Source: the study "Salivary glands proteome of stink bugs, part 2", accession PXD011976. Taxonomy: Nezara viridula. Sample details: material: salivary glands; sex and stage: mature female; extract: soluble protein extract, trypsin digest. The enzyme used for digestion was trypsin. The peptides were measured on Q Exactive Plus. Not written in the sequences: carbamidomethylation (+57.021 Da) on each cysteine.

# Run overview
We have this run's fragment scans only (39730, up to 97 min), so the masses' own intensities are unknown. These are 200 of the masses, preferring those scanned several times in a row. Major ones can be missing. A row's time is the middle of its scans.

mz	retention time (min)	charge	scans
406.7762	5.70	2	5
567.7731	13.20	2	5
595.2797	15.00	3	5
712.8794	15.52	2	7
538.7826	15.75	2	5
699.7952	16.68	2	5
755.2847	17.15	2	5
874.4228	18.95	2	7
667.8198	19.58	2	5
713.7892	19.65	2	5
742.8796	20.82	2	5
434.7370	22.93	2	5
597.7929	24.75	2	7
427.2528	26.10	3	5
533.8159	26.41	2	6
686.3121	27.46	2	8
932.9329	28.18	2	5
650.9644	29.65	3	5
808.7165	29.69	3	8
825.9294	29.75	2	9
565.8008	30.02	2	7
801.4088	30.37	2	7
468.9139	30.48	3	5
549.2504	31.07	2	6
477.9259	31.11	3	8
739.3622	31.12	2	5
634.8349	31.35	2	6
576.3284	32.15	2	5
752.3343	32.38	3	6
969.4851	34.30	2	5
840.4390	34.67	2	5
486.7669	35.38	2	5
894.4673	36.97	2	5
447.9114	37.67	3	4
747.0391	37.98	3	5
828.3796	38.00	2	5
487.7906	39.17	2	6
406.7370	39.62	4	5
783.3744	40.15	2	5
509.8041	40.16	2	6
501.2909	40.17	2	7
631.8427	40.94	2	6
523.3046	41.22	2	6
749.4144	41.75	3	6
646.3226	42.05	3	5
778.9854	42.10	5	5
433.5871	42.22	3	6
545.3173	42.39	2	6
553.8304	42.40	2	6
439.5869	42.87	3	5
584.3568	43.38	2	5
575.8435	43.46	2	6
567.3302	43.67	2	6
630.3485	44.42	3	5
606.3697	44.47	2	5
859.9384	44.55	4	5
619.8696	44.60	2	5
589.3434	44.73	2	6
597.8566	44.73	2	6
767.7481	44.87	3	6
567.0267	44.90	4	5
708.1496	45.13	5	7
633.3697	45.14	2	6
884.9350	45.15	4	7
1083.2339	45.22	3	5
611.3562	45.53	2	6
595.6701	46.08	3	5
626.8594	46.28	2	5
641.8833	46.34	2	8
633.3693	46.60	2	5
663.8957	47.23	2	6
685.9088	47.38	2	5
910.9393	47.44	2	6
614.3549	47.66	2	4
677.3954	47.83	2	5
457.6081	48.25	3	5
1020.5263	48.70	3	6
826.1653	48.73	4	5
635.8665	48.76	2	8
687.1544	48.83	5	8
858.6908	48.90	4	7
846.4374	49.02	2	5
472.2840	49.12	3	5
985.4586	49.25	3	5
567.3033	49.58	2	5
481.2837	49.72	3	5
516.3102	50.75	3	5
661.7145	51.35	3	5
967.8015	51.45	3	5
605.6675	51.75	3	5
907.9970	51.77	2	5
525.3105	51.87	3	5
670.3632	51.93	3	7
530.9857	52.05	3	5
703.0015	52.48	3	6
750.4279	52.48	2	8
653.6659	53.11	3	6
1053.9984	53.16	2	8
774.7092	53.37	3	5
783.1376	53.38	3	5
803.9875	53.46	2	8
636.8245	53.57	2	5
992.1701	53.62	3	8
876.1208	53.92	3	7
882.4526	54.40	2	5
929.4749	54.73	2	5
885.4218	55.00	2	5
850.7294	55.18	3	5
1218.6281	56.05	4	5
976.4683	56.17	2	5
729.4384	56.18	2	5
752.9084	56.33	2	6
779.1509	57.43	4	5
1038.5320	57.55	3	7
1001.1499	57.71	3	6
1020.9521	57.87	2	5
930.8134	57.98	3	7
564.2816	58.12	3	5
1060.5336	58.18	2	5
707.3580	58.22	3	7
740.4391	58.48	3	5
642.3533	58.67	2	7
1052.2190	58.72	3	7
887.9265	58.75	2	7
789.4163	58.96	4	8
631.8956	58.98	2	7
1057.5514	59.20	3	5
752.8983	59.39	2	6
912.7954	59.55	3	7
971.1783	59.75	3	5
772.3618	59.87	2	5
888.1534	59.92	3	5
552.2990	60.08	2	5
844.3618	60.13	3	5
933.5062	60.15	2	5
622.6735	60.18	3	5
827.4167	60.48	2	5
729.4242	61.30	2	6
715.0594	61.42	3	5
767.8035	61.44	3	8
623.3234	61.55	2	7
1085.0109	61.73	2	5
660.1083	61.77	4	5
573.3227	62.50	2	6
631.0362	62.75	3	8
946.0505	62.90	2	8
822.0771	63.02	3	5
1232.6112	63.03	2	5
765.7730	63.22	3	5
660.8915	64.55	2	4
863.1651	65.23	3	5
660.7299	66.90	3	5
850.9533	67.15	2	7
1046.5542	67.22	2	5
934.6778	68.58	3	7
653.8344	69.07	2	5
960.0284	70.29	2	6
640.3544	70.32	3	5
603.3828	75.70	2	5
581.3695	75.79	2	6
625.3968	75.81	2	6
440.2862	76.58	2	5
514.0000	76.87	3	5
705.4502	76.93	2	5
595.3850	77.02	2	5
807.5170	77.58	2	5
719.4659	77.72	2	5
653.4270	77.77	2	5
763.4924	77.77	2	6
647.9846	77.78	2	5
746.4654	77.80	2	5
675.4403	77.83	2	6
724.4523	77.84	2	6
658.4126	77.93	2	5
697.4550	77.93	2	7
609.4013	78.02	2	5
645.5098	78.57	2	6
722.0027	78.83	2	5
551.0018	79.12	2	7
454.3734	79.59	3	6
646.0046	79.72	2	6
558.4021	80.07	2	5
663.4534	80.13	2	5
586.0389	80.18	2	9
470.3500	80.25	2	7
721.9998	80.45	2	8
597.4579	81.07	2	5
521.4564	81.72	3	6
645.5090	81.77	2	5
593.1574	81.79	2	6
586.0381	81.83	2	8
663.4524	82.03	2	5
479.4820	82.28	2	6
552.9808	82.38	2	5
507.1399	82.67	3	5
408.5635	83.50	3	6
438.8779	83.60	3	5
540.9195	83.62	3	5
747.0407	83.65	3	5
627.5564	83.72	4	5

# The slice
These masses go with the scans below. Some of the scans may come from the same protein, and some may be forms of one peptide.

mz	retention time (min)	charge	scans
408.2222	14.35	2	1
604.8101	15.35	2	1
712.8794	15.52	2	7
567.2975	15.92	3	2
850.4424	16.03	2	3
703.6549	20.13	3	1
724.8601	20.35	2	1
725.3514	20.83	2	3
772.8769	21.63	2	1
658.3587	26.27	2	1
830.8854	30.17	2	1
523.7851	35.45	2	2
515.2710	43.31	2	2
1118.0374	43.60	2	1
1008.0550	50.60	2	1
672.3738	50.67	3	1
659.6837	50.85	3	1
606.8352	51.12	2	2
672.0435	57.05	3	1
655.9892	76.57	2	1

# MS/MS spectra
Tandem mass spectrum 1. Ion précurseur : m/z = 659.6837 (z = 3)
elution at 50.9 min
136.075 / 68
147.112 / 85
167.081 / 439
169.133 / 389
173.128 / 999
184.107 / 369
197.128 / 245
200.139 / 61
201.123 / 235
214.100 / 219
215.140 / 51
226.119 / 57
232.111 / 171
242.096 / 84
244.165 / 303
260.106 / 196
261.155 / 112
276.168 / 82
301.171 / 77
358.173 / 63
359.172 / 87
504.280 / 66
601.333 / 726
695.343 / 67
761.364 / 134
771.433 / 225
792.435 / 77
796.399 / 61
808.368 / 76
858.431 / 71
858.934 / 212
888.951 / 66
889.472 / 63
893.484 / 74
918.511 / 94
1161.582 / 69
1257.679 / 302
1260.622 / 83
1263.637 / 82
Interpretation: SLEDFKPELFGLPPYPK
Est. probability: 0.99
From: Pseudouridine-5'-phosphatase (NEZAVI_LOCUS12553, A0A9P0HK33)
Explained peaks: {"imm(Y)": 136.08, "y1": 147.11, "a2": 173.13, "b2": 201.12, "y2": 244.17, "internal FK": 276.17, "y5++": 301.17, "internal PPY": 358.17, "y4": 504.28, "y5": 601.33, "y7": 771.43, "b15-H2O++": 858.43, "b15-NH3++": 858.93, "y8": 918.51, "y11": 1257.68}

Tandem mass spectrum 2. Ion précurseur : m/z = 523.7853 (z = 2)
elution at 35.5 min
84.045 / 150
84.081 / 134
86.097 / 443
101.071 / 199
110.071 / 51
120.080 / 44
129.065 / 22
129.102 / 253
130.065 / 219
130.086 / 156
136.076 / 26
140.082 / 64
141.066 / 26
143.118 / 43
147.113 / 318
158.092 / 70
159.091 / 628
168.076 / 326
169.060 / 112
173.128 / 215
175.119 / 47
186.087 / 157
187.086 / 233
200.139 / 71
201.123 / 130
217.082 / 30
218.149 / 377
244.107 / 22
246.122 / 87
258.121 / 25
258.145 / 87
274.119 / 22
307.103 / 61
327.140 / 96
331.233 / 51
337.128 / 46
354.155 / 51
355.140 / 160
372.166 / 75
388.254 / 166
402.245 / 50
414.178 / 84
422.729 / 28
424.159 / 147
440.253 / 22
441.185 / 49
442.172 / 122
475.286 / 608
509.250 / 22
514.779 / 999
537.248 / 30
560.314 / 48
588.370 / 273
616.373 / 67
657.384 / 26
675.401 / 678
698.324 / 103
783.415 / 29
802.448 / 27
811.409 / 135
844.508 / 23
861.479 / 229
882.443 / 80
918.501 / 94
Interpretation: QGWSLSGLAK
Est. probability: 0.99
From: Uncharacterized protein (NEZAVI_LOCUS7254, A0A9P0H8W5)
Explained peaks: {"imm(Q-NH3)": 84.05, "imm(K-NH3)": 84.08, "imm(L/I)": 86.10, "a1": 101.07, "y1-H2O": 129.10, "y1-NH3": 130.09, "y1": 147.11, "a2": 158.09, "imm(W)": 159.09, "b2-H2O": 168.08, "b2-NH3": 169.06, "b2": 186.09, "y2-H2O": 200.14, "y2-NH3": 201.12, "y2": 218.15, "internal GW": 244.11, "internal WS-CO": 246.12, "internal LSG": 258.15, "internal WS": 274.12, "y3": 331.23, "b3-H2O": 354.16, "b3-NH3": 355.14, "b3": 372.17, "y4": 388.25, "y8-NH3++": 422.73, "b4-H2O": 441.19, "b4-NH3": 442.17, "y5": 475.29, "parent-H2O++": 514.78, "y6": 588.37, "y7": 675.40, "b7-H2O": 698.32, "b8-H2O": 811.41, "y8": 861.48, "b9-H2O": 882.44, "y9": 918.50}

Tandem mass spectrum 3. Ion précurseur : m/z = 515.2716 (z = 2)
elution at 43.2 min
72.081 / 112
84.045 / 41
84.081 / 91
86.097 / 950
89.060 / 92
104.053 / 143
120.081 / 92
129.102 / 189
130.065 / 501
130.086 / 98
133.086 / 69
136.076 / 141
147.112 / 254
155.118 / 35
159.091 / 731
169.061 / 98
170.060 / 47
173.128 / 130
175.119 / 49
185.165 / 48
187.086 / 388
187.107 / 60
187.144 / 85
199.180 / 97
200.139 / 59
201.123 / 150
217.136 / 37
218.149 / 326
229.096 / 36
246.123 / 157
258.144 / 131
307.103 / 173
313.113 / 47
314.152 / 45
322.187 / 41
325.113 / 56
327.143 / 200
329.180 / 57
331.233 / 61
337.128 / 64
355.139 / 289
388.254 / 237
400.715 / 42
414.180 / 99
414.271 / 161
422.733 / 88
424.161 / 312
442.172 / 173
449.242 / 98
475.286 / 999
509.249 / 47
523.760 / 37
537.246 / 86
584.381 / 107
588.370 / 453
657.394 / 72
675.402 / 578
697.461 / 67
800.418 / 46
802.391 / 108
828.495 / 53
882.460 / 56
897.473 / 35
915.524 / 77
Against scan 2, this peptide measures about 17.03 Da lighter. The peaks in common include that scan's y1, y2, y3, y4, y5, y6 and y7. Moved by the same mass: that scan's b2 to 169.06, b3 to 355.14.
Interpretation: [Gln->pyro-Glu]-QGWSLSGLAK
Est. probability: 0.99
From: Uncharacterized protein (NEZAVI_LOCUS7254, A0A9P0H8W5)
Explained peaks: {"a1": 84.05, "imm(K-NH3)": 84.08, "imm(L/I)": 86.10, "y1-H2O": 129.10, "y1-NH3": 130.09, "y1": 147.11, "imm(W)": 159.09, "b2": 169.06, "y2-H2O": 200.14, "y2-NH3": 201.12, "y2": 218.15, "internal LSG": 258.14, "a3": 327.14, "internal SGLA": 329.18, "y3": 331.23, "b3-H2O": 337.13, "b3": 355.14, "y4": 388.25, "y8-NH3++": 422.73, "b4-H2O": 424.16, "b4": 442.17, "y5": 475.29, "b5-H2O": 537.25, "y6": 588.37, "y7-H2O": 657.39, "y7": 675.40}

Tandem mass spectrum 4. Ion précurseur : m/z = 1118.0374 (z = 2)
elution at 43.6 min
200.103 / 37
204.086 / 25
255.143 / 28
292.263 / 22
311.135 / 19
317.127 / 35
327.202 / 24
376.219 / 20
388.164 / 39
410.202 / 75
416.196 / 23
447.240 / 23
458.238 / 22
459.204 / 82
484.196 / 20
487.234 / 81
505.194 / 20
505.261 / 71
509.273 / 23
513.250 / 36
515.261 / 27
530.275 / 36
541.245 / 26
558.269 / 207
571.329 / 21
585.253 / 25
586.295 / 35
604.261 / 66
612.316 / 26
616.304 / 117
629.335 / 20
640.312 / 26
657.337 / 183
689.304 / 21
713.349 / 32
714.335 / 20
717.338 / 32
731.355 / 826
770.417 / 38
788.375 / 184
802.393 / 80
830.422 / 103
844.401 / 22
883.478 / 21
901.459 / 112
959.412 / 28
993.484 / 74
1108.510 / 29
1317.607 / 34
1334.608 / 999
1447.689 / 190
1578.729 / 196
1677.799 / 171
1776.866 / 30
Interpretation: AAGMQVVMIPEDYVPEEQTK
Est. probability: 0.99
From: Pseudouridine-5'-phosphatase (NEZAVI_LOCUS12553, A0A9P0HK33)
Explained peaks: {"b3": 200.10, "internal GMQ": 317.13, "internal QVV": 327.20, "y3": 376.22, "internal AGMQ": 388.16, "internal GMQV": 416.20, "b5": 459.20, "internal PEDY": 505.19, "y4": 505.26, "a6": 530.28, "b6-NH3": 541.25, "b6": 558.27, "internal PEEQT": 585.25, "internal PEDYV": 604.26, "b7-NH3": 640.31, "b7": 657.34, "y6-H2O": 713.35, "y6-NH3": 714.34, "y6": 731.36, "b8": 788.38, "y7": 830.42, "b9": 901.46, "y8": 993.48, "y9": 1108.51, "y11": 1334.61, "y12": 1447.69, "y13": 1578.73, "y14": 1677.80, "y15": 1776.87}

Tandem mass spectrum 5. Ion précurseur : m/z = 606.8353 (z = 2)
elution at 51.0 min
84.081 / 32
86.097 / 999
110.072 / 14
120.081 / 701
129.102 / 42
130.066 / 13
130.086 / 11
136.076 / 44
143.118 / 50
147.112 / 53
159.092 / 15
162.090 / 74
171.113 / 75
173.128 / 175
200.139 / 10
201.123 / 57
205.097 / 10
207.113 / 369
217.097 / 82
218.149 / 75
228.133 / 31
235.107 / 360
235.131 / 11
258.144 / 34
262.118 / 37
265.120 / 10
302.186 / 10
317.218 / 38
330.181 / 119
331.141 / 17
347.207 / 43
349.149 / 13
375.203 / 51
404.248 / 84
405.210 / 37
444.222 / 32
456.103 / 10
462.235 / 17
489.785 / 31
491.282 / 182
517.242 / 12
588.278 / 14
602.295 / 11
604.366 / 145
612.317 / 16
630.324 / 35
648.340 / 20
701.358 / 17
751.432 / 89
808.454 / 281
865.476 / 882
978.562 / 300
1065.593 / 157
Interpretation: FSIGGFISSVAK
Est. probability: 0.99
From: Uncharacterized protein (NEZAVI_LOCUS7254, A0A9P0H8W5)
Explained peaks: {"imm(K-NH3)": 84.08, "imm(L/I)": 86.10, "imm(F)": 120.08, "y1-H2O": 129.10, "y1-NH3": 130.09, "internal IG-CO": 143.12, "y1": 147.11, "internal IG": 171.11, "y2-H2O": 200.14, "y2-NH3": 201.12, "internal GF": 205.10, "a2": 207.11, "b2-H2O": 217.10, "y2": 218.15, "internal IGG": 228.13, "b2": 235.11, "internal SIG": 258.14, "internal GGF": 262.12, "y3": 317.22, "b3-H2O": 330.18, "internal IGGF": 375.20, "y4": 404.25, "b4": 405.21, "b5-H2O": 444.22, "b5": 462.24, "y10++": 489.79, "y5": 491.28, "y6": 604.37, "y7": 751.43, "y8": 808.45, "y9": 865.48, "y10": 978.56, "y11": 1065.59}

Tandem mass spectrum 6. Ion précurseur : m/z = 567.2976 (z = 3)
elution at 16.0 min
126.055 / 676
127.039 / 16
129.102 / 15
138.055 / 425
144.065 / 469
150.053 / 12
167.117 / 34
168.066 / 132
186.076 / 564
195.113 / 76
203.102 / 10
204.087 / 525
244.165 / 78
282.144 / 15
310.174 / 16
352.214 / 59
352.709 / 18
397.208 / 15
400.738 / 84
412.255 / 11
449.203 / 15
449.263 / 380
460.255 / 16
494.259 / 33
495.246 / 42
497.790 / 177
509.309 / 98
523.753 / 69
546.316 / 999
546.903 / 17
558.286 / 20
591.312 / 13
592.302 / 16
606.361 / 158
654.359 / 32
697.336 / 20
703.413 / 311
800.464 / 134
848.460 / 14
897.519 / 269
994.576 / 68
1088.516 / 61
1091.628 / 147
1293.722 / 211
Interpretation: TTPPPPPPPPAPK, carrying O-linked sugar of composition HexNAc2 (+406.159 Da) at an undetermined site
Est. probability: 0.90
From: Uncharacterized protein (NEZAVI_LOCUS7254, A0A9P0H8W5)
Explained peaks: {"y1-H2O": 129.10, "HexNAc fragment": 138.06, "HexNAc fragment": 144.07, "internal PP-CO": 167.12, "HexNAc-2H2O": 168.07, "HexNAc-H2O": 186.08, "internal PP": 195.11, "b2": 203.10, "HexNAc": 204.09, "y2": 244.17, "b3-H2O": 282.14, "y7++": 352.21, "b4": 397.21, "y8++": 400.74, "y4": 412.26, "y9++": 449.26, "internal PPPPA": 460.26, "b5": 494.26, "y10++": 497.79, "y5": 509.31, "y11++": 546.32, "b6": 591.31, "y6": 606.36, "y7": 703.41, "y8": 800.46, "y9": 897.52, "y10": 994.58, "y11": 1091.63, "Y0": 1293.72}

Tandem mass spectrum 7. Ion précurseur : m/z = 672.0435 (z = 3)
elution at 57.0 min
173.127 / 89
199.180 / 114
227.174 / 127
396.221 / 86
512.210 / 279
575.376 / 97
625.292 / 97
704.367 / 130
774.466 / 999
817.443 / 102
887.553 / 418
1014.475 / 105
Interpretation: ENTNAILSGNLLGAALTITK
Est. probability: 0.60
From: Uncharacterized protein (NEZAVI_LOCUS7254, A0A9P0H8W5), if the peptide is right
Explained peaks: {"internal IL-CO": 199.18, "internal IL": 227.17, "b5-H2O": 512.21, "y5": 575.38, "b6-H2O": 625.29, "y8": 774.47, "y9": 887.55, "b10": 1014.48}

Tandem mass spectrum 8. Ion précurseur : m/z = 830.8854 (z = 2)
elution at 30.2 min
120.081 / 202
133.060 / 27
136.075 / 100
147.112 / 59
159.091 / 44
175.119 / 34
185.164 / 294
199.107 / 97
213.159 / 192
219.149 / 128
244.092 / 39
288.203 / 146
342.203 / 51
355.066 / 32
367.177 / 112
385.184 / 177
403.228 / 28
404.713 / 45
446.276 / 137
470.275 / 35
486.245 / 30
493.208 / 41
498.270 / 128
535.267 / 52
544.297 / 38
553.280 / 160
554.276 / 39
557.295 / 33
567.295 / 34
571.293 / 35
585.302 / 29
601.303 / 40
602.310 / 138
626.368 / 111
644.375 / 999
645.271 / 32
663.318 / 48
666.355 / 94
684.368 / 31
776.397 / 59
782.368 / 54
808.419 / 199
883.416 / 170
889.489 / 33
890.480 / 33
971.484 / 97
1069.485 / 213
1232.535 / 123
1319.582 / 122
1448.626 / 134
Interpretation: VIESYGETYTDDLR
Est. probability: 0.99
From: Pseudouridine-5'-phosphatase (NEZAVI_LOCUS12553, A0A9P0HK33)
Explained peaks: {"imm(Y)": 136.08, "y1": 175.12, "a2": 185.16, "b2": 213.16, "y2": 288.20, "b3": 342.20, "y3": 403.23, "y5-H2O": 601.30, "y6": 782.37, "y7": 883.42, "y9": 1069.49, "y10": 1232.54, "y11": 1319.58, "y12": 1448.63}

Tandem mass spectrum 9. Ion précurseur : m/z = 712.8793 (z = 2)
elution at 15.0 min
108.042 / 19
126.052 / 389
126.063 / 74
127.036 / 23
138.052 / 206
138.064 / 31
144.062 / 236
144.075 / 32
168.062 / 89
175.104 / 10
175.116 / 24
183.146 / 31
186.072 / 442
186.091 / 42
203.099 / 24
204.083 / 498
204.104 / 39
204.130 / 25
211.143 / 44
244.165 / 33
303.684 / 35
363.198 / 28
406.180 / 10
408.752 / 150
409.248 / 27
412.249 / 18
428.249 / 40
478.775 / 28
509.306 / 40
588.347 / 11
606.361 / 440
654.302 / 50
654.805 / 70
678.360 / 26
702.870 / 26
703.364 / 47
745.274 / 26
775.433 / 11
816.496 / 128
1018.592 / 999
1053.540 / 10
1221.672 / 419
Interpretation: not identified

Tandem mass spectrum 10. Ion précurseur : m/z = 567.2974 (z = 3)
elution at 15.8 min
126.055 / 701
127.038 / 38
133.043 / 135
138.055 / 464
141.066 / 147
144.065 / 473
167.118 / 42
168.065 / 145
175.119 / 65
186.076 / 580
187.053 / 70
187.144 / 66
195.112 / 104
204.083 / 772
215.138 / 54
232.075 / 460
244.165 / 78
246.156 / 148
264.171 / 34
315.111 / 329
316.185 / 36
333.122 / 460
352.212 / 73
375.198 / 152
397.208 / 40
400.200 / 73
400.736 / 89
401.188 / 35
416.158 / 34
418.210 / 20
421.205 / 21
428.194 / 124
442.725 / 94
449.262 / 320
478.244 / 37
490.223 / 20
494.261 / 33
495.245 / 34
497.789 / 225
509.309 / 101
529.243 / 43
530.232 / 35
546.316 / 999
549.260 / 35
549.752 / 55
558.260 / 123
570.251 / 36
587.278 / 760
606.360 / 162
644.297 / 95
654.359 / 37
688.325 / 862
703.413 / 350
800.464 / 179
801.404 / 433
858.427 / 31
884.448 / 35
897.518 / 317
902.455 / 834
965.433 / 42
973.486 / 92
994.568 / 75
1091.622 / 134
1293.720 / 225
Interpretation: TTPPPPPPPPAPK plus O-linked sugar of composition HexNAc2 (+406.159 Da), site not determined
Est. probability: 0.90
From: Uncharacterized protein (NEZAVI_LOCUS7254, A0A9P0H8W5)
Explained peaks: {"HexNAc fragment": 138.06, "HexNAc fragment": 144.07, "internal PP-CO": 167.12, "HexNAc-2H2O": 168.07, "HexNAc-H2O": 186.08, "internal PP": 195.11, "y2": 244.17, "y7++": 352.21, "b4": 397.21, "y8++": 400.74, "y9++": 449.26, "b5": 494.26, "y10++": 497.79, "y5": 509.31, "y11++": 546.32, "y6": 606.36, "y7": 703.41, "y8": 800.46, "y9": 897.52, "y10": 994.57, "y11": 1091.62, "Y0": 1293.72}

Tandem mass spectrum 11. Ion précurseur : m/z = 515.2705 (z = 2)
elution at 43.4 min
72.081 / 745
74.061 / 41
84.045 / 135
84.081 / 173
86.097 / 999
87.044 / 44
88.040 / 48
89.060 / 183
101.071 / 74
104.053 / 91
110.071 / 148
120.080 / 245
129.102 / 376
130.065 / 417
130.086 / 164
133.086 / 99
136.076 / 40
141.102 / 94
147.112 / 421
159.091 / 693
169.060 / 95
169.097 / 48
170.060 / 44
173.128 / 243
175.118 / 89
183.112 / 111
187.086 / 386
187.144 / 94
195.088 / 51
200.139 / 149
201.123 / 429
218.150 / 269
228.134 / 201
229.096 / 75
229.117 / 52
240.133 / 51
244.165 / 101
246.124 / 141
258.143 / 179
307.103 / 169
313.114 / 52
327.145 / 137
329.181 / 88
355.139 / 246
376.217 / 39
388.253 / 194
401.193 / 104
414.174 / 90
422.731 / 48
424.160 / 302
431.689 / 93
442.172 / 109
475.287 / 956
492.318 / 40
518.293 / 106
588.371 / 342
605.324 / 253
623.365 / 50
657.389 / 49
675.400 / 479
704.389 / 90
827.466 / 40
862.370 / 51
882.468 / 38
Same precursor as scan 3 and at about the same time. Shared peaks include that scan's b3, b4, y1, y2, y4, y5, y6 and y7.
Interpretation: [Gln->pyro-Glu]-QGWSLSGLAK
Est. probability: 0.99
From: Uncharacterized protein (NEZAVI_LOCUS7254, A0A9P0H8W5)
Explained peaks: {"a1": 84.05, "imm(K-NH3)": 84.08, "imm(L/I)": 86.10, "imm(Q)": 101.07, "y1-H2O": 129.10, "y1-NH3": 130.09, "y1": 147.11, "imm(W)": 159.09, "b2": 169.06, "y2-H2O": 200.14, "y2-NH3": 201.12, "y2": 218.15, "internal LSG-H2O": 240.13, "internal LSG": 258.14, "a3": 327.15, "internal SGLA": 329.18, "b3": 355.14, "y4": 388.25, "a4": 414.17, "y8-NH3++": 422.73, "b4-H2O": 424.16, "b4": 442.17, "y5": 475.29, "y6": 588.37, "y7-H2O": 657.39, "y7": 675.40}

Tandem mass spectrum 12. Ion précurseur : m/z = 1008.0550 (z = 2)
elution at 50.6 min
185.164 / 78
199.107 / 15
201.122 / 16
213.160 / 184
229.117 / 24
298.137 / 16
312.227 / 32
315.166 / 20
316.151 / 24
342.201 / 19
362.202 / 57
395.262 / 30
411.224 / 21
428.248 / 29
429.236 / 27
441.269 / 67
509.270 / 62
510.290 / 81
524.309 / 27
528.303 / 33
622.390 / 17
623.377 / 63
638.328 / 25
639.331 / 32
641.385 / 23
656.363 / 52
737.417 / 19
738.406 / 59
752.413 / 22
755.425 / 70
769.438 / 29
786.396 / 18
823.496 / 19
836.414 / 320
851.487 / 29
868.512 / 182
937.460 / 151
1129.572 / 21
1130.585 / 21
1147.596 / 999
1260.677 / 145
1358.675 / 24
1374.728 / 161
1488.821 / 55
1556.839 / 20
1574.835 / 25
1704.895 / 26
Interpretation: VLVESLNLPLTPTEFSQK
Est. probability: 0.99
From: Pseudouridine-5'-phosphatase (NEZAVI_LOCUS12553, A0A9P0HK33)
Explained peaks: {"a2": 185.16, "internal TP": 199.11, "internal SL": 201.12, "b2": 213.16, "internal VE": 229.12, "internal VES-H2O": 298.14, "b3": 312.23, "internal SLN": 315.17, "internal VES": 316.15, "internal LVE": 342.20, "y3": 362.20, "internal SLNL": 428.25, "internal LVES": 429.24, "b4": 441.27, "y4": 509.27, "b5-H2O": 510.29, "b5": 528.30, "b6-H2O": 623.38, "internal PLTPTE": 639.33, "b6": 641.39, "b7-H2O": 737.42, "b7-NH3": 738.41, "b7": 755.43, "y7": 836.41, "b8-NH3": 851.49, "b8": 868.51, "y8": 937.46, "y10": 1147.60, "y11": 1260.68, "y12": 1374.73, "b14-H2O": 1488.82, "y14-H2O": 1556.84, "y14": 1574.84}

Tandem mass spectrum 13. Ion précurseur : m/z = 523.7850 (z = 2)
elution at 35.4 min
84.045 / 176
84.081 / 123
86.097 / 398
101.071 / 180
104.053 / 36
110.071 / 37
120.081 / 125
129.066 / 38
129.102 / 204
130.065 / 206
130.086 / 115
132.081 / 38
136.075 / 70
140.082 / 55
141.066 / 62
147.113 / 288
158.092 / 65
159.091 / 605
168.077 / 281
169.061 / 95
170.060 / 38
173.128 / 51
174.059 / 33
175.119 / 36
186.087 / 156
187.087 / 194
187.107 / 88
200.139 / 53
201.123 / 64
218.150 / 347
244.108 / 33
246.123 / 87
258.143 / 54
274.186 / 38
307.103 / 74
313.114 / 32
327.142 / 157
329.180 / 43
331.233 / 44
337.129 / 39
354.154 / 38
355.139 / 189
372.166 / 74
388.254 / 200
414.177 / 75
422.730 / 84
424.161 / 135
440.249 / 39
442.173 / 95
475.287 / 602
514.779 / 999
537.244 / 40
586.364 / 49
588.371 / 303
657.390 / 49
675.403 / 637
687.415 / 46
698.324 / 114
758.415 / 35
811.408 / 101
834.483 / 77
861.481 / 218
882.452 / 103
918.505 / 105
The same precursor as scan 2 and at about the same time. The peaks in common include scan 2's y2, y3, y4, y5, y6, y7, y8 and y9.
Interpretation: QGWSLSGLAK
Est. probability: 0.99
From: Uncharacterized protein (NEZAVI_LOCUS7254, A0A9P0H8W5)
Explained peaks: {"imm(Q-NH3)": 84.05, "imm(K-NH3)": 84.08, "imm(L/I)": 86.10, "a1": 101.07, "y1-H2O": 129.10, "y1-NH3": 130.09, "y1": 147.11, "a2": 158.09, "imm(W)": 159.09, "b2-H2O": 168.08, "b2-NH3": 169.06, "b2": 186.09, "y2-H2O": 200.14, "y2-NH3": 201.12, "y2": 218.15, "internal GW": 244.11, "internal LSG": 258.14, "internal SGLA": 329.18, "y3": 331.23, "b3-H2O": 354.15, "b3-NH3": 355.14, "b3": 372.17, "y4": 388.25, "y8-NH3++": 422.73, "b4-NH3": 442.17, "y5": 475.29, "parent-H2O++": 514.78, "y6": 588.37, "y7-H2O": 657.39, "y7": 675.40, "b7-H2O": 698.32, "b8-H2O": 811.41, "y8": 861.48, "b9-H2O": 882.45, "y9": 918.51}

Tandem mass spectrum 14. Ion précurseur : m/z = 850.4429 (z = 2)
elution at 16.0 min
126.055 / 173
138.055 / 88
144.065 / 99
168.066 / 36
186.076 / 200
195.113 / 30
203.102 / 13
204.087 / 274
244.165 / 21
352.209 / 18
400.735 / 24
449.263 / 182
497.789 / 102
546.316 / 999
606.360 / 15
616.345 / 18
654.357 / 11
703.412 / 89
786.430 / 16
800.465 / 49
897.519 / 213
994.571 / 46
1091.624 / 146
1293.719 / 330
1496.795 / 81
Interpretation: TTPPPPPPPPAPK + O-linked sugar of composition HexNAc2 (+406.159 Da) (site open)
Est. probability: 0.90
From: Uncharacterized protein (NEZAVI_LOCUS7254, A0A9P0H8W5)
Explained peaks: {"HexNAc fragment": 138.06, "HexNAc fragment": 144.07, "HexNAc-2H2O": 168.07, "HexNAc-H2O": 186.08, "internal PP": 195.11, "b2": 203.10, "HexNAc": 204.09, "y2": 244.17, "y7++": 352.21, "y8++": 400.74, "y9++": 449.26, "y10++": 497.79, "y11++": 546.32, "y6": 606.36, "y7": 703.41, "y8": 800.47, "y9": 897.52, "y10": 994.57, "y11": 1091.62, "Y0": 1293.72, "Y1": 1496.80}

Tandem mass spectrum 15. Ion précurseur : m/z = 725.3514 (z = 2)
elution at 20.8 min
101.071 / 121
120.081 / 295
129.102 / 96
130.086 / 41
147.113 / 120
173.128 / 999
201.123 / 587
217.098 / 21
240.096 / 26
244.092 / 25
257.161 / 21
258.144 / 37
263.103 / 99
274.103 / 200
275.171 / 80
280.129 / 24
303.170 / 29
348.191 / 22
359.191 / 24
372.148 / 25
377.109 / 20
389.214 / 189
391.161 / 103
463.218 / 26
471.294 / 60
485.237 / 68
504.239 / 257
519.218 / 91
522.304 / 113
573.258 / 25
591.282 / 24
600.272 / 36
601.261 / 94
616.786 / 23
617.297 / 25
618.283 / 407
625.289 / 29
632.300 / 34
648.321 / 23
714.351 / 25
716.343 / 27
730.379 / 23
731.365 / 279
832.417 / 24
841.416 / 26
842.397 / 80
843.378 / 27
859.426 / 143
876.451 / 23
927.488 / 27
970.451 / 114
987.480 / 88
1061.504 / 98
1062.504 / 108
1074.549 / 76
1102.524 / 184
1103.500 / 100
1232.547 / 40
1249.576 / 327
Interpretation: TVFDQQINN[Deamidated]NQK
Est. probability: 0.90
Not ruled out: TVFDQQINNN[Deamidated]QK, probability 0.05
The doubt is over which residue is modified.
From: Uncharacterized protein (NEZAVI_LOCUS7254, A0A9P0H8W5)
Explained peaks under the best match: {"imm(Q)": 101.07, "imm(F)": 120.08, "y1-H2O": 129.10, "y1-NH3": 130.09, "y1": 147.11, "a2": 173.13, "b2": 201.12, "internal DQ": 244.09, "y2-H2O": 257.16, "y2-NH3": 258.14, "internal FD": 263.10, "y2": 275.17, "b3": 348.19, "internal DQQ": 372.15, "y3": 389.21, "internal FDQ": 391.16, "b4": 463.22, "internal DQQI": 485.24, "y4": 504.24, "internal FDQQ": 519.22, "b5-H2O": 573.26, "b5": 591.28, "y5-NH3": 601.26, "y10-NH3++": 616.79, "y5": 618.28, "y10++": 625.29, "parent-H2O++": 716.34, "y6": 731.37, "b7": 832.42, "y7-NH3": 842.40, "y7": 859.43, "y8-NH3": 970.45, "y8": 987.48, "y9": 1102.52, "y10-NH3": 1232.55, "y10": 1249.58}

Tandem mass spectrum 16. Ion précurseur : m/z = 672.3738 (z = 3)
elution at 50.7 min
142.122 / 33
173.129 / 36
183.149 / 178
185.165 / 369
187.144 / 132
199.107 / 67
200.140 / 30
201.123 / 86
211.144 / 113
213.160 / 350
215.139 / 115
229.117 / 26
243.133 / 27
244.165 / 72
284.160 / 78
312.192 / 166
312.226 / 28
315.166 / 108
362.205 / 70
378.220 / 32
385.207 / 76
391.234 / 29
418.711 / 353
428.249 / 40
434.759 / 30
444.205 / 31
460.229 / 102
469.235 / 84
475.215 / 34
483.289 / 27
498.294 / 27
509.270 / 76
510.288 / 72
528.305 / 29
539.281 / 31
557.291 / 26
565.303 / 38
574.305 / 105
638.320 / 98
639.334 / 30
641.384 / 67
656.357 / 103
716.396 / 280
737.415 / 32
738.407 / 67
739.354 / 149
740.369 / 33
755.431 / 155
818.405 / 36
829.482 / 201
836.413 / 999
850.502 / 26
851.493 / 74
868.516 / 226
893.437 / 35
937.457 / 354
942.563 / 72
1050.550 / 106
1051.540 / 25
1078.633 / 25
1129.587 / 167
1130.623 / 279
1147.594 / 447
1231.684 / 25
Same neutral mass as scan 12, at another charge and at about the same time. Recurring here: that scan's b6, b7, b8, y3, y4, y7, y8 and y10.
Interpretation: VLVESLNLPLTPTEFSQK
Est. probability: 0.99
From: Pseudouridine-5'-phosphatase (NEZAVI_LOCUS12553, A0A9P0HK33)
Explained peaks: {"internal SL-CO": 173.13, "internal LP-CO": 183.15, "a2": 185.17, "internal TP": 199.11, "internal SL": 201.12, "internal LP": 211.14, "b2": 213.16, "internal VE": 229.12, "internal PLT": 312.19, "b3": 312.23, "internal SLN": 315.17, "y3": 362.21, "y7++": 418.71, "internal SLNL": 428.25, "internal ESLN": 444.21, "y8-H2O++": 460.23, "y8++": 469.24, "internal PTEF": 475.22, "y4": 509.27, "b5-H2O": 510.29, "b5": 528.31, "y10-H2O++": 565.30, "y10++": 574.31, "y5": 638.32, "internal PLTPTE": 639.33, "b6": 641.38, "b7-H2O": 737.42, "b7-NH3": 738.41, "y6": 739.35, "b7": 755.43, "y7-H2O": 818.41, "y7": 836.41, "b8-H2O": 850.50, "b8-NH3": 851.49, "b8": 868.52, "y8": 937.46, "y9": 1050.55, "b10": 1078.63, "y10-H2O": 1129.59, "y10": 1147.59}
Likely co-fragmented peptide: ITSTILPDLFPK [z=2] - b2 215.14, y2 244.17, y3 391.23, y6 716.40, y7 829.48, y8 942.56

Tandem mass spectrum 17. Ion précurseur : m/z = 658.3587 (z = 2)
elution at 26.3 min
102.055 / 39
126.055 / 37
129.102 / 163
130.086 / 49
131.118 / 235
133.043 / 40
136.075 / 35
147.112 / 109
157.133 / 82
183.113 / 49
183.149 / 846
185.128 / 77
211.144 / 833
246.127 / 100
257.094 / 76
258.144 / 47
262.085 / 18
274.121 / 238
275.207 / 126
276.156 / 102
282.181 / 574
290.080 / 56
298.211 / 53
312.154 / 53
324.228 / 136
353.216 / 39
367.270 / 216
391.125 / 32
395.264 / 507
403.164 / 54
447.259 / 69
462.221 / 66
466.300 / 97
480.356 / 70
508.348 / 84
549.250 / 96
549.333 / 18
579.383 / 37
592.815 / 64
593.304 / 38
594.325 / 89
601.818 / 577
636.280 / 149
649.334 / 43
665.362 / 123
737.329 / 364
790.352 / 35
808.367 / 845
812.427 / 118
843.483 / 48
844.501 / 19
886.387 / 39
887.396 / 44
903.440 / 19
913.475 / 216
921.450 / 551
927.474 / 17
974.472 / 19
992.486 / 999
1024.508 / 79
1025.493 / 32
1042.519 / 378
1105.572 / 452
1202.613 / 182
Interpretation: IPIAIATSSGEEK
Est. probability: 0.99
From: Pseudouridine-5'-phosphatase (NEZAVI_LOCUS12553, A0A9P0HK33)
Explained peaks: {"imm(E)": 102.06, "y1-H2O": 129.10, "y1-NH3": 130.09, "y1": 147.11, "internal IA-CO": 157.13, "a2": 183.15, "internal IA": 185.13, "b2": 211.14, "y2-H2O": 258.14, "y2": 276.16, "internal PIA": 282.18, "internal IAI": 298.21, "b3": 324.23, "a4": 367.27, "b4": 395.26, "y4": 462.22, "internal PIAIA": 466.30, "a5": 480.36, "b5": 508.35, "y5": 549.25, "b6": 579.38, "y12-H2O++": 592.82, "y12-NH3++": 593.30, "y12++": 601.82, "y6": 636.28, "y7": 737.33, "y8-H2O": 790.35, "y8": 808.37, "y9-H2O": 903.44, "y9": 921.45, "y10-H2O": 974.47, "y10": 992.49, "y11": 1105.57, "y12": 1202.61}
Likely co-fragmented peptide: LCETFAFGDKK [z=2] - b2 274.12, y2 275.21, b3 403.16, y4 447.26, y5 594.33, y6 665.36, y7 812.43, y8 913.48, y9 1042.52

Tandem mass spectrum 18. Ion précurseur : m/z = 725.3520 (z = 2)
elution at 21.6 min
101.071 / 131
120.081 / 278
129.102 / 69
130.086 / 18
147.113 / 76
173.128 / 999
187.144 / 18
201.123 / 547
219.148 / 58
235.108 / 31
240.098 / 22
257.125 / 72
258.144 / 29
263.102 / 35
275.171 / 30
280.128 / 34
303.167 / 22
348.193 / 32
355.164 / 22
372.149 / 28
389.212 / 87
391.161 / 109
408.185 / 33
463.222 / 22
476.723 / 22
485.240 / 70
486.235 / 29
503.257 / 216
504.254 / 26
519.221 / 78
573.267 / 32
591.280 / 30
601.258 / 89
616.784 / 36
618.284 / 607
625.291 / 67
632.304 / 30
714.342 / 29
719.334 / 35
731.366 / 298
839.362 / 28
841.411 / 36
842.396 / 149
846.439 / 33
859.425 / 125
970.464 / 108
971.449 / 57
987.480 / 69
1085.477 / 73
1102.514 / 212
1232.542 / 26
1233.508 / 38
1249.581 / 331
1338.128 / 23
Same precursor as scan 15. A modification may sit on another residue here, which would move the fragments between the two sites. Recurring here: scan 15's y3, y5, y6, y7, y8, y9, y10 and y10++.
Interpretation: TVFDQQIN[Deamidated]NNQK
Est. probability: 0.95
From: Uncharacterized protein (NEZAVI_LOCUS7254, A0A9P0H8W5)
Explained peaks: {"imm(Q)": 101.07, "imm(F)": 120.08, "y1-H2O": 129.10, "y1-NH3": 130.09, "y1": 147.11, "a2": 173.13, "b2": 201.12, "internal FD-CO": 235.11, "internal QQ": 257.13, "y2-NH3": 258.14, "internal FD": 263.10, "y2": 275.17, "b3": 348.19, "internal DQQ": 372.15, "y3": 389.21, "internal FDQ": 391.16, "b4": 463.22, "y4-NH3": 486.24, "y4": 503.26, "internal FDQQ": 519.22, "b5-H2O": 573.27, "b5": 591.28, "y5-NH3": 601.26, "y10-NH3++": 616.78, "y5": 618.28, "y10++": 625.29, "y6-NH3": 714.34, "b6": 719.33, "y6": 731.37, "y7-NH3": 842.40, "y7": 859.43, "y8-NH3": 970.46, "y8": 987.48, "y9-NH3": 1085.48, "y9": 1102.51, "y10-NH3": 1232.54, "y10": 1249.58}

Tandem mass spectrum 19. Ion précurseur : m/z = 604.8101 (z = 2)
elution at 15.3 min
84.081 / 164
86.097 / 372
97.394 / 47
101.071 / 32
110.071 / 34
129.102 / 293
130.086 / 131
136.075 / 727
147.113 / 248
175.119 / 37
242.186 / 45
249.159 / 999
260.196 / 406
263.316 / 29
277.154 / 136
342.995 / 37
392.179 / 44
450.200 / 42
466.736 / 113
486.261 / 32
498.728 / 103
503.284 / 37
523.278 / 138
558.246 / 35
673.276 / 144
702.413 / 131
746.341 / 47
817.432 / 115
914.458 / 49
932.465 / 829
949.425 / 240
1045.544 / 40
Interpretation: YIDDAKQDLK
Est. probability: 0.99
From: Uncharacterized protein (NEZAVI_LOCUS7254, A0A9P0H8W5)
Explained peaks: {"imm(K-NH3)": 84.08, "imm(L/I)": 86.10, "imm(Q)": 101.07, "y1-H2O": 129.10, "y1-NH3": 130.09, "imm(Y)": 136.08, "y1": 147.11, "y2-H2O": 242.19, "a2": 249.16, "y2": 260.20, "b2": 277.15, "b3": 392.18, "y8++": 466.74, "y4-NH3": 486.26, "y4": 503.28, "y9++": 523.28, "y6": 702.41, "y7": 817.43, "y8-H2O": 914.46, "y8": 932.47, "b8": 949.43, "y9": 1045.54}

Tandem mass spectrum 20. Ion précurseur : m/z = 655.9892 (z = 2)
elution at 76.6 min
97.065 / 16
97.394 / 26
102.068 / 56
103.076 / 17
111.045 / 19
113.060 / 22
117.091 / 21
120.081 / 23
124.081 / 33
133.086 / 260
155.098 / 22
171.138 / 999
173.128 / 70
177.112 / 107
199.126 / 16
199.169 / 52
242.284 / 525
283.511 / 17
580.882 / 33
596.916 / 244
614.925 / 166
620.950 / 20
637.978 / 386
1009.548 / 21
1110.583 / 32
Interpretation: not identified

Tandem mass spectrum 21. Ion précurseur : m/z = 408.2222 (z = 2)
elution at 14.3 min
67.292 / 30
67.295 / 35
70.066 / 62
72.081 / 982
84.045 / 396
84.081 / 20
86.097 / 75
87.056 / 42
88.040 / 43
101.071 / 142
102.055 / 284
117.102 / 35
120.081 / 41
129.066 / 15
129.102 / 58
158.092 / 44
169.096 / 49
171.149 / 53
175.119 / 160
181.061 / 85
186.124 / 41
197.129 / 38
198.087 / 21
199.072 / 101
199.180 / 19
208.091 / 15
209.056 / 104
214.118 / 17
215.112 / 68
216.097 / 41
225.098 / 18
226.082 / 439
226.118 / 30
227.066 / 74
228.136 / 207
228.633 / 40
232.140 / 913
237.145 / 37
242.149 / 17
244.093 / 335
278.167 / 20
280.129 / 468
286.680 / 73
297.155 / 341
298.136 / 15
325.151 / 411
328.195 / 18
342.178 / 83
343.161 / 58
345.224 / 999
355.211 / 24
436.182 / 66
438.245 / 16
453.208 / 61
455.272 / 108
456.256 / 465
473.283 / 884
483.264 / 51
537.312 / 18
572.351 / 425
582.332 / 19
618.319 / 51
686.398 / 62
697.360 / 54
Interpretation: ENVQLGR
Est. probability: 0.99
From: Uncharacterized protein (NEZAVI_LOCUS7254, A0A9P0H8W5)
Explained peaks: {"imm(V)": 72.08, "imm(E-H2O)": 84.05, "imm(L/I)": 86.10, "imm(N)": 87.06, "imm(Q)": 101.07, "a1": 102.06, "y1-NH3": 158.09, "y1": 175.12, "internal NV-CO": 186.12, "internal NV": 214.12, "y2-NH3": 215.11, "a2": 216.10, "b2-H2O": 226.08, "b2-NH3": 227.07, "internal VQ": 228.14, "y4-NH3++": 228.63, "y2": 232.14, "y4++": 237.15, "internal QL": 242.15, "b2": 244.09, "y5-NH3++": 278.17, "y5++": 286.68, "b3-H2O": 325.15, "y3-NH3": 328.20, "internal NVQ": 342.18, "b3": 343.16, "y3": 345.22, "b4-H2O": 453.21, "y4-H2O": 455.27, "y4-NH3": 456.26, "y4": 473.28, "y5": 572.35, "y6": 686.40}

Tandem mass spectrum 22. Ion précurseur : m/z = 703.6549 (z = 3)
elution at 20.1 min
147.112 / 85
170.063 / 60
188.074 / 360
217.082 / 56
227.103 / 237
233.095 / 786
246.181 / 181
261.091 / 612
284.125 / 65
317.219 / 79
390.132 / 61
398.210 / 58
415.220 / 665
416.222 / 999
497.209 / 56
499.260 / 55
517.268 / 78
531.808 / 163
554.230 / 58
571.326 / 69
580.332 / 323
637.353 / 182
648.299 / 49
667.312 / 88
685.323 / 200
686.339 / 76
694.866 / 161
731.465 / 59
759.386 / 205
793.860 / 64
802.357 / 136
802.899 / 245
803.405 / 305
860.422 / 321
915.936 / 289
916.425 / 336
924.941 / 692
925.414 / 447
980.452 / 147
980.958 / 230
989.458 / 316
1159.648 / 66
Interpretation: MEEDSEDNPHGHITSLAVK
Est. probability: 0.99
From: N-terminal amino-acid N(alpha)-acetyltransferase NatA (NEZAVI_LOCUS7810, A0A9P0H9X5)
Explained peaks: {"y1": 147.11, "internal SE": 217.08, "a2": 233.10, "y2": 246.18, "b2": 261.09, "y3": 317.22, "b3": 390.13, "y10++": 531.81, "y11-H2O++": 571.33, "y11++": 580.33, "y12++": 637.35, "y13++": 694.87, "y7": 731.47, "y14++": 759.39, "y15++": 802.90, "y15++ isotope": 803.41, "y16++": 860.42, "y17-H2O++": 915.94, "y17-NH3++": 916.43, "y17++": 924.94, "y18-H2O++": 980.45, "y18-NH3++": 980.96, "y18++": 989.46, "y11": 1159.65}

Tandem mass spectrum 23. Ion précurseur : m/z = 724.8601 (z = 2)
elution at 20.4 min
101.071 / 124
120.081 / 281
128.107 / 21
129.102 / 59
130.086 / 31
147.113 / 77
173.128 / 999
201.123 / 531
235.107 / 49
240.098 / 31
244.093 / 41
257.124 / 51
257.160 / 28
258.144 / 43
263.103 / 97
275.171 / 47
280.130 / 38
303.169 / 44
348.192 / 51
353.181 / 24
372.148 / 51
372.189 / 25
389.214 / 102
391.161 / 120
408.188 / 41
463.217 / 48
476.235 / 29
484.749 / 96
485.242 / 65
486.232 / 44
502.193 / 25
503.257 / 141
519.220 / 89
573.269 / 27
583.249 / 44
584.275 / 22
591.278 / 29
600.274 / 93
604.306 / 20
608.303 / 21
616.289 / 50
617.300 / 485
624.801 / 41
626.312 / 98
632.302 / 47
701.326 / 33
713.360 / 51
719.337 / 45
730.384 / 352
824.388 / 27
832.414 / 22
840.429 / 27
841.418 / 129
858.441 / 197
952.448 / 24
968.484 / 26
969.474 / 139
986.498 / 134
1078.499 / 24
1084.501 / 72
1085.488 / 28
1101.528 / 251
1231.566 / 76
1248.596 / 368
Relative to scan 15, this peptide measures about 0.98 Da lighter. Shared peaks include scan 15's b2, b3, b4, b5, b7, y1, y2 and y3. Moved by the same mass: scan 15's y4 to 503.26, y5 to 617.30, y6 to 730.38, y7 to 858.44, y8 to 986.50.
Interpretation: TVFDQQINNNQK
Est. probability: 0.99
From: Uncharacterized protein (NEZAVI_LOCUS7254, A0A9P0H8W5)
Explained peaks: {"imm(Q)": 101.07, "imm(F)": 120.08, "y1-H2O": 129.10, "y1-NH3": 130.09, "y1": 147.11, "a2": 173.13, "b2": 201.12, "internal FD-CO": 235.11, "internal DQ": 244.09, "internal QQ": 257.12, "y2-H2O": 257.16, "y2-NH3": 258.14, "internal FD": 263.10, "y2": 275.17, "b3": 348.19, "internal DQQ": 372.15, "y3-NH3": 372.19, "y3": 389.21, "internal FDQ": 391.16, "b4": 463.22, "y8-NH3++": 485.24, "y4-NH3": 486.23, "y4": 503.26, "internal FDQQ": 519.22, "b5-H2O": 573.27, "b5": 591.28, "y5-NH3": 600.27, "y10-NH3++": 616.29, "y5": 617.30, "y10++": 624.80, "b6-H2O": 701.33, "y6-NH3": 713.36, "b6": 719.34, "y6": 730.38, "b7": 832.41, "y7-NH3": 841.42, "y7": 858.44, "y8-NH3": 969.47, "y8": 986.50, "y9-NH3": 1084.50, "y9": 1101.53, "y10-NH3": 1231.57, "y10": 1248.60}

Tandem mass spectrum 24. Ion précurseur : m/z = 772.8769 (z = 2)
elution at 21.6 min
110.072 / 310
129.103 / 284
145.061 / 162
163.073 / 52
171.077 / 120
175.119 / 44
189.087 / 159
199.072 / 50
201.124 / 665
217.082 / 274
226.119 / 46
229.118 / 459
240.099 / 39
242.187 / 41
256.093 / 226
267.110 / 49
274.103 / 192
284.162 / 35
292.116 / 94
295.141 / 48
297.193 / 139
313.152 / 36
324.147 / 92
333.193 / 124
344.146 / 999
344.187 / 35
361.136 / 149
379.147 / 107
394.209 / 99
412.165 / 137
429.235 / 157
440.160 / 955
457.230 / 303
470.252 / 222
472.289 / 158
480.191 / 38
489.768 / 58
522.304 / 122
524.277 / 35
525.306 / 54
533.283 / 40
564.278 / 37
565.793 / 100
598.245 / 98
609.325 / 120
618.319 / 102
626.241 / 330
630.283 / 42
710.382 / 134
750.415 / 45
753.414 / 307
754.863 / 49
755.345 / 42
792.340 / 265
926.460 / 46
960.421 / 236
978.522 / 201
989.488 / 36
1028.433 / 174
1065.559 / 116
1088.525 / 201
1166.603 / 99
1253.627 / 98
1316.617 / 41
Interpretation: DLDIKPAPQSTSEGS
Est. probability: 0.99
From: N-terminal amino-acid N(alpha)-acetyltransferase NatA (NEZAVI_LOCUS7810, A0A9P0H9X5)
Explained peaks: {"y2-H2O": 145.06, "y2": 163.07, "internal ST-H2O": 171.08, "internal ST": 189.09, "internal SE-H2O": 199.07, "a2": 201.12, "internal SE": 217.08, "internal PQ": 226.12, "b2": 229.12, "internal IK": 242.19, "y3-H2O": 274.10, "y3": 292.12, "internal PQS-H2O": 295.14, "internal KPA": 297.19, "internal PQS": 313.15, "b3": 344.15, "y4-H2O": 361.14, "y4": 379.15, "internal PAPQ": 394.21, "a4": 429.24, "b4": 457.23, "y5": 480.19, "b9++": 489.77, "b10-H2O++": 524.28, "b10++": 533.28, "b12-H2O++": 618.32, "b7": 753.41, "y8": 792.34, "y10": 960.42, "b9": 978.52, "b10": 1065.56, "y11": 1088.53, "b11": 1166.60, "b12": 1253.63, "y13": 1316.62}

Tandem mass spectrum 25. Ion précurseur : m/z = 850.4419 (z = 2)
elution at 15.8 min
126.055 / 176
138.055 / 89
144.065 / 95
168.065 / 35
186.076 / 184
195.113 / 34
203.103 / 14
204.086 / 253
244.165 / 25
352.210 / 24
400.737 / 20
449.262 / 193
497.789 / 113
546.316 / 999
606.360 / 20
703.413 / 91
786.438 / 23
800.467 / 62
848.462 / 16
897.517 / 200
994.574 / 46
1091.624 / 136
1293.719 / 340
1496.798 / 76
Interpretation: TTPPPPPPPPAPK plus O-linked sugar of composition HexNAc2 (+406.159 Da), site not determined
Est. probability: 0.90
From: Uncharacterized protein (NEZAVI_LOCUS7254, A0A9P0H8W5)
Explained peaks: {"HexNAc fragment": 138.06, "HexNAc fragment": 144.07, "HexNAc-2H2O": 168.07, "HexNAc-H2O": 186.08, "internal PP": 195.11, "b2": 203.10, "HexNAc": 204.09, "y2": 244.17, "y7++": 352.21, "y8++": 400.74, "y9++": 449.26, "y10++": 497.79, "y11++": 546.32, "y6": 606.36, "y7": 703.41, "y8": 800.47, "y9": 897.52, "y10": 994.57, "y11": 1091.62, "Y0": 1293.72, "Y1": 1496.80}

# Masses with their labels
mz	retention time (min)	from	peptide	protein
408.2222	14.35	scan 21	ENVQLGR	Uncharacterized protein (A0A9P0H8W5)
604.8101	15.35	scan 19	YIDDAKQDLK	Uncharacterized protein (A0A9P0H8W5)
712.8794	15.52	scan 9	unassigned	-
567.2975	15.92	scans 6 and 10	TTPPPPPPPPAPK, carrying O-linked sugar of composition HexNAc2 (+406.159 Da) at an undetermined site	Uncharacterized protein (A0A9P0H8W5)
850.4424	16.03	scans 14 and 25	TTPPPPPPPPAPK, carrying O-linked sugar of composition HexNAc2 (+406.159 Da) at an undetermined site	Uncharacterized protein (A0A9P0H8W5)
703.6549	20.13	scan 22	MEEDSEDNPHGHITSLAVK	N-terminal amino-acid N(alpha)-acetyltransferase NatA (A0A9P0H9X5)
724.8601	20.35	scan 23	TVFDQQINNNQK	Uncharacterized protein (A0A9P0H8W5)
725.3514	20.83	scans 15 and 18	TVFDQQIN[Deamidated]NNQK	Uncharacterized protein (A0A9P0H8W5)
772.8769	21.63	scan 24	DLDIKPAPQSTSEGS	N-terminal amino-acid N(alpha)-acetyltransferase NatA (A0A9P0H9X5)
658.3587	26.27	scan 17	IPIAIATSSGEEK	Pseudouridine-5'-phosphatase (A0A9P0HK33)
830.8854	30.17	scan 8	VIESYGETYTDDLR	Pseudouridine-5'-phosphatase (A0A9P0HK33)
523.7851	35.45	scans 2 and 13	QGWSLSGLAK	Uncharacterized protein (A0A9P0H8W5)
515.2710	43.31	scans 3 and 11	[Gln->pyro-Glu]-QGWSLSGLAK	Uncharacterized protein (A0A9P0H8W5)
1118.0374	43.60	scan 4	AAGMQVVMIPEDYVPEEQTK	Pseudouridine-5'-phosphatase (A0A9P0HK33)
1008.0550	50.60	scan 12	VLVESLNLPLTPTEFSQK	Pseudouridine-5'-phosphatase (A0A9P0HK33)
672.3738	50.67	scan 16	VLVESLNLPLTPTEFSQK	Pseudouridine-5'-phosphatase (A0A9P0HK33)
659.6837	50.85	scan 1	SLEDFKPELFGLPPYPK	Pseudouridine-5'-phosphatase (A0A9P0HK33)
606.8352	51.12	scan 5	FSIGGFISSVAK	Uncharacterized protein (A0A9P0H8W5)
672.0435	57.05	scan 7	ENTNAILSGNLLGAALTITK (uncertain)	Uncharacterized protein (A0A9P0H8W5), if the peptide is right
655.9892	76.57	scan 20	unassigned	-

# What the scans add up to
- Scans 1, 4, 8, 12, 16 and 17: 5 peptides of Pseudouridine-5'-phosphatase (NEZAVI_LOCUS12553, A0A9P0HK33). These scans cover residues 52-65, 79-96, 126-138, 206-225 and 233-249 of its 249 residues.
- Scans 2, 3, 5, 6, 10, 11, 13, 14, 15, 18, 19, 21, 23 and 25: 6 peptides of Uncharacterized protein (NEZAVI_LOCUS7254, A0A9P0H8W5). These scans cover residues 20-31, 35-41, 84-105, 156-168 and 443-452 of its 456 residues. Scan 7 may belong here too.
- Scans 22 and 24: 2 peptides of N-terminal amino-acid N(alpha)-acetyltransferase NatA (NEZAVI_LOCUS7810, A0A9P0H9X5). These scans cover residues 60-78 and 150-164 of its 164 residues.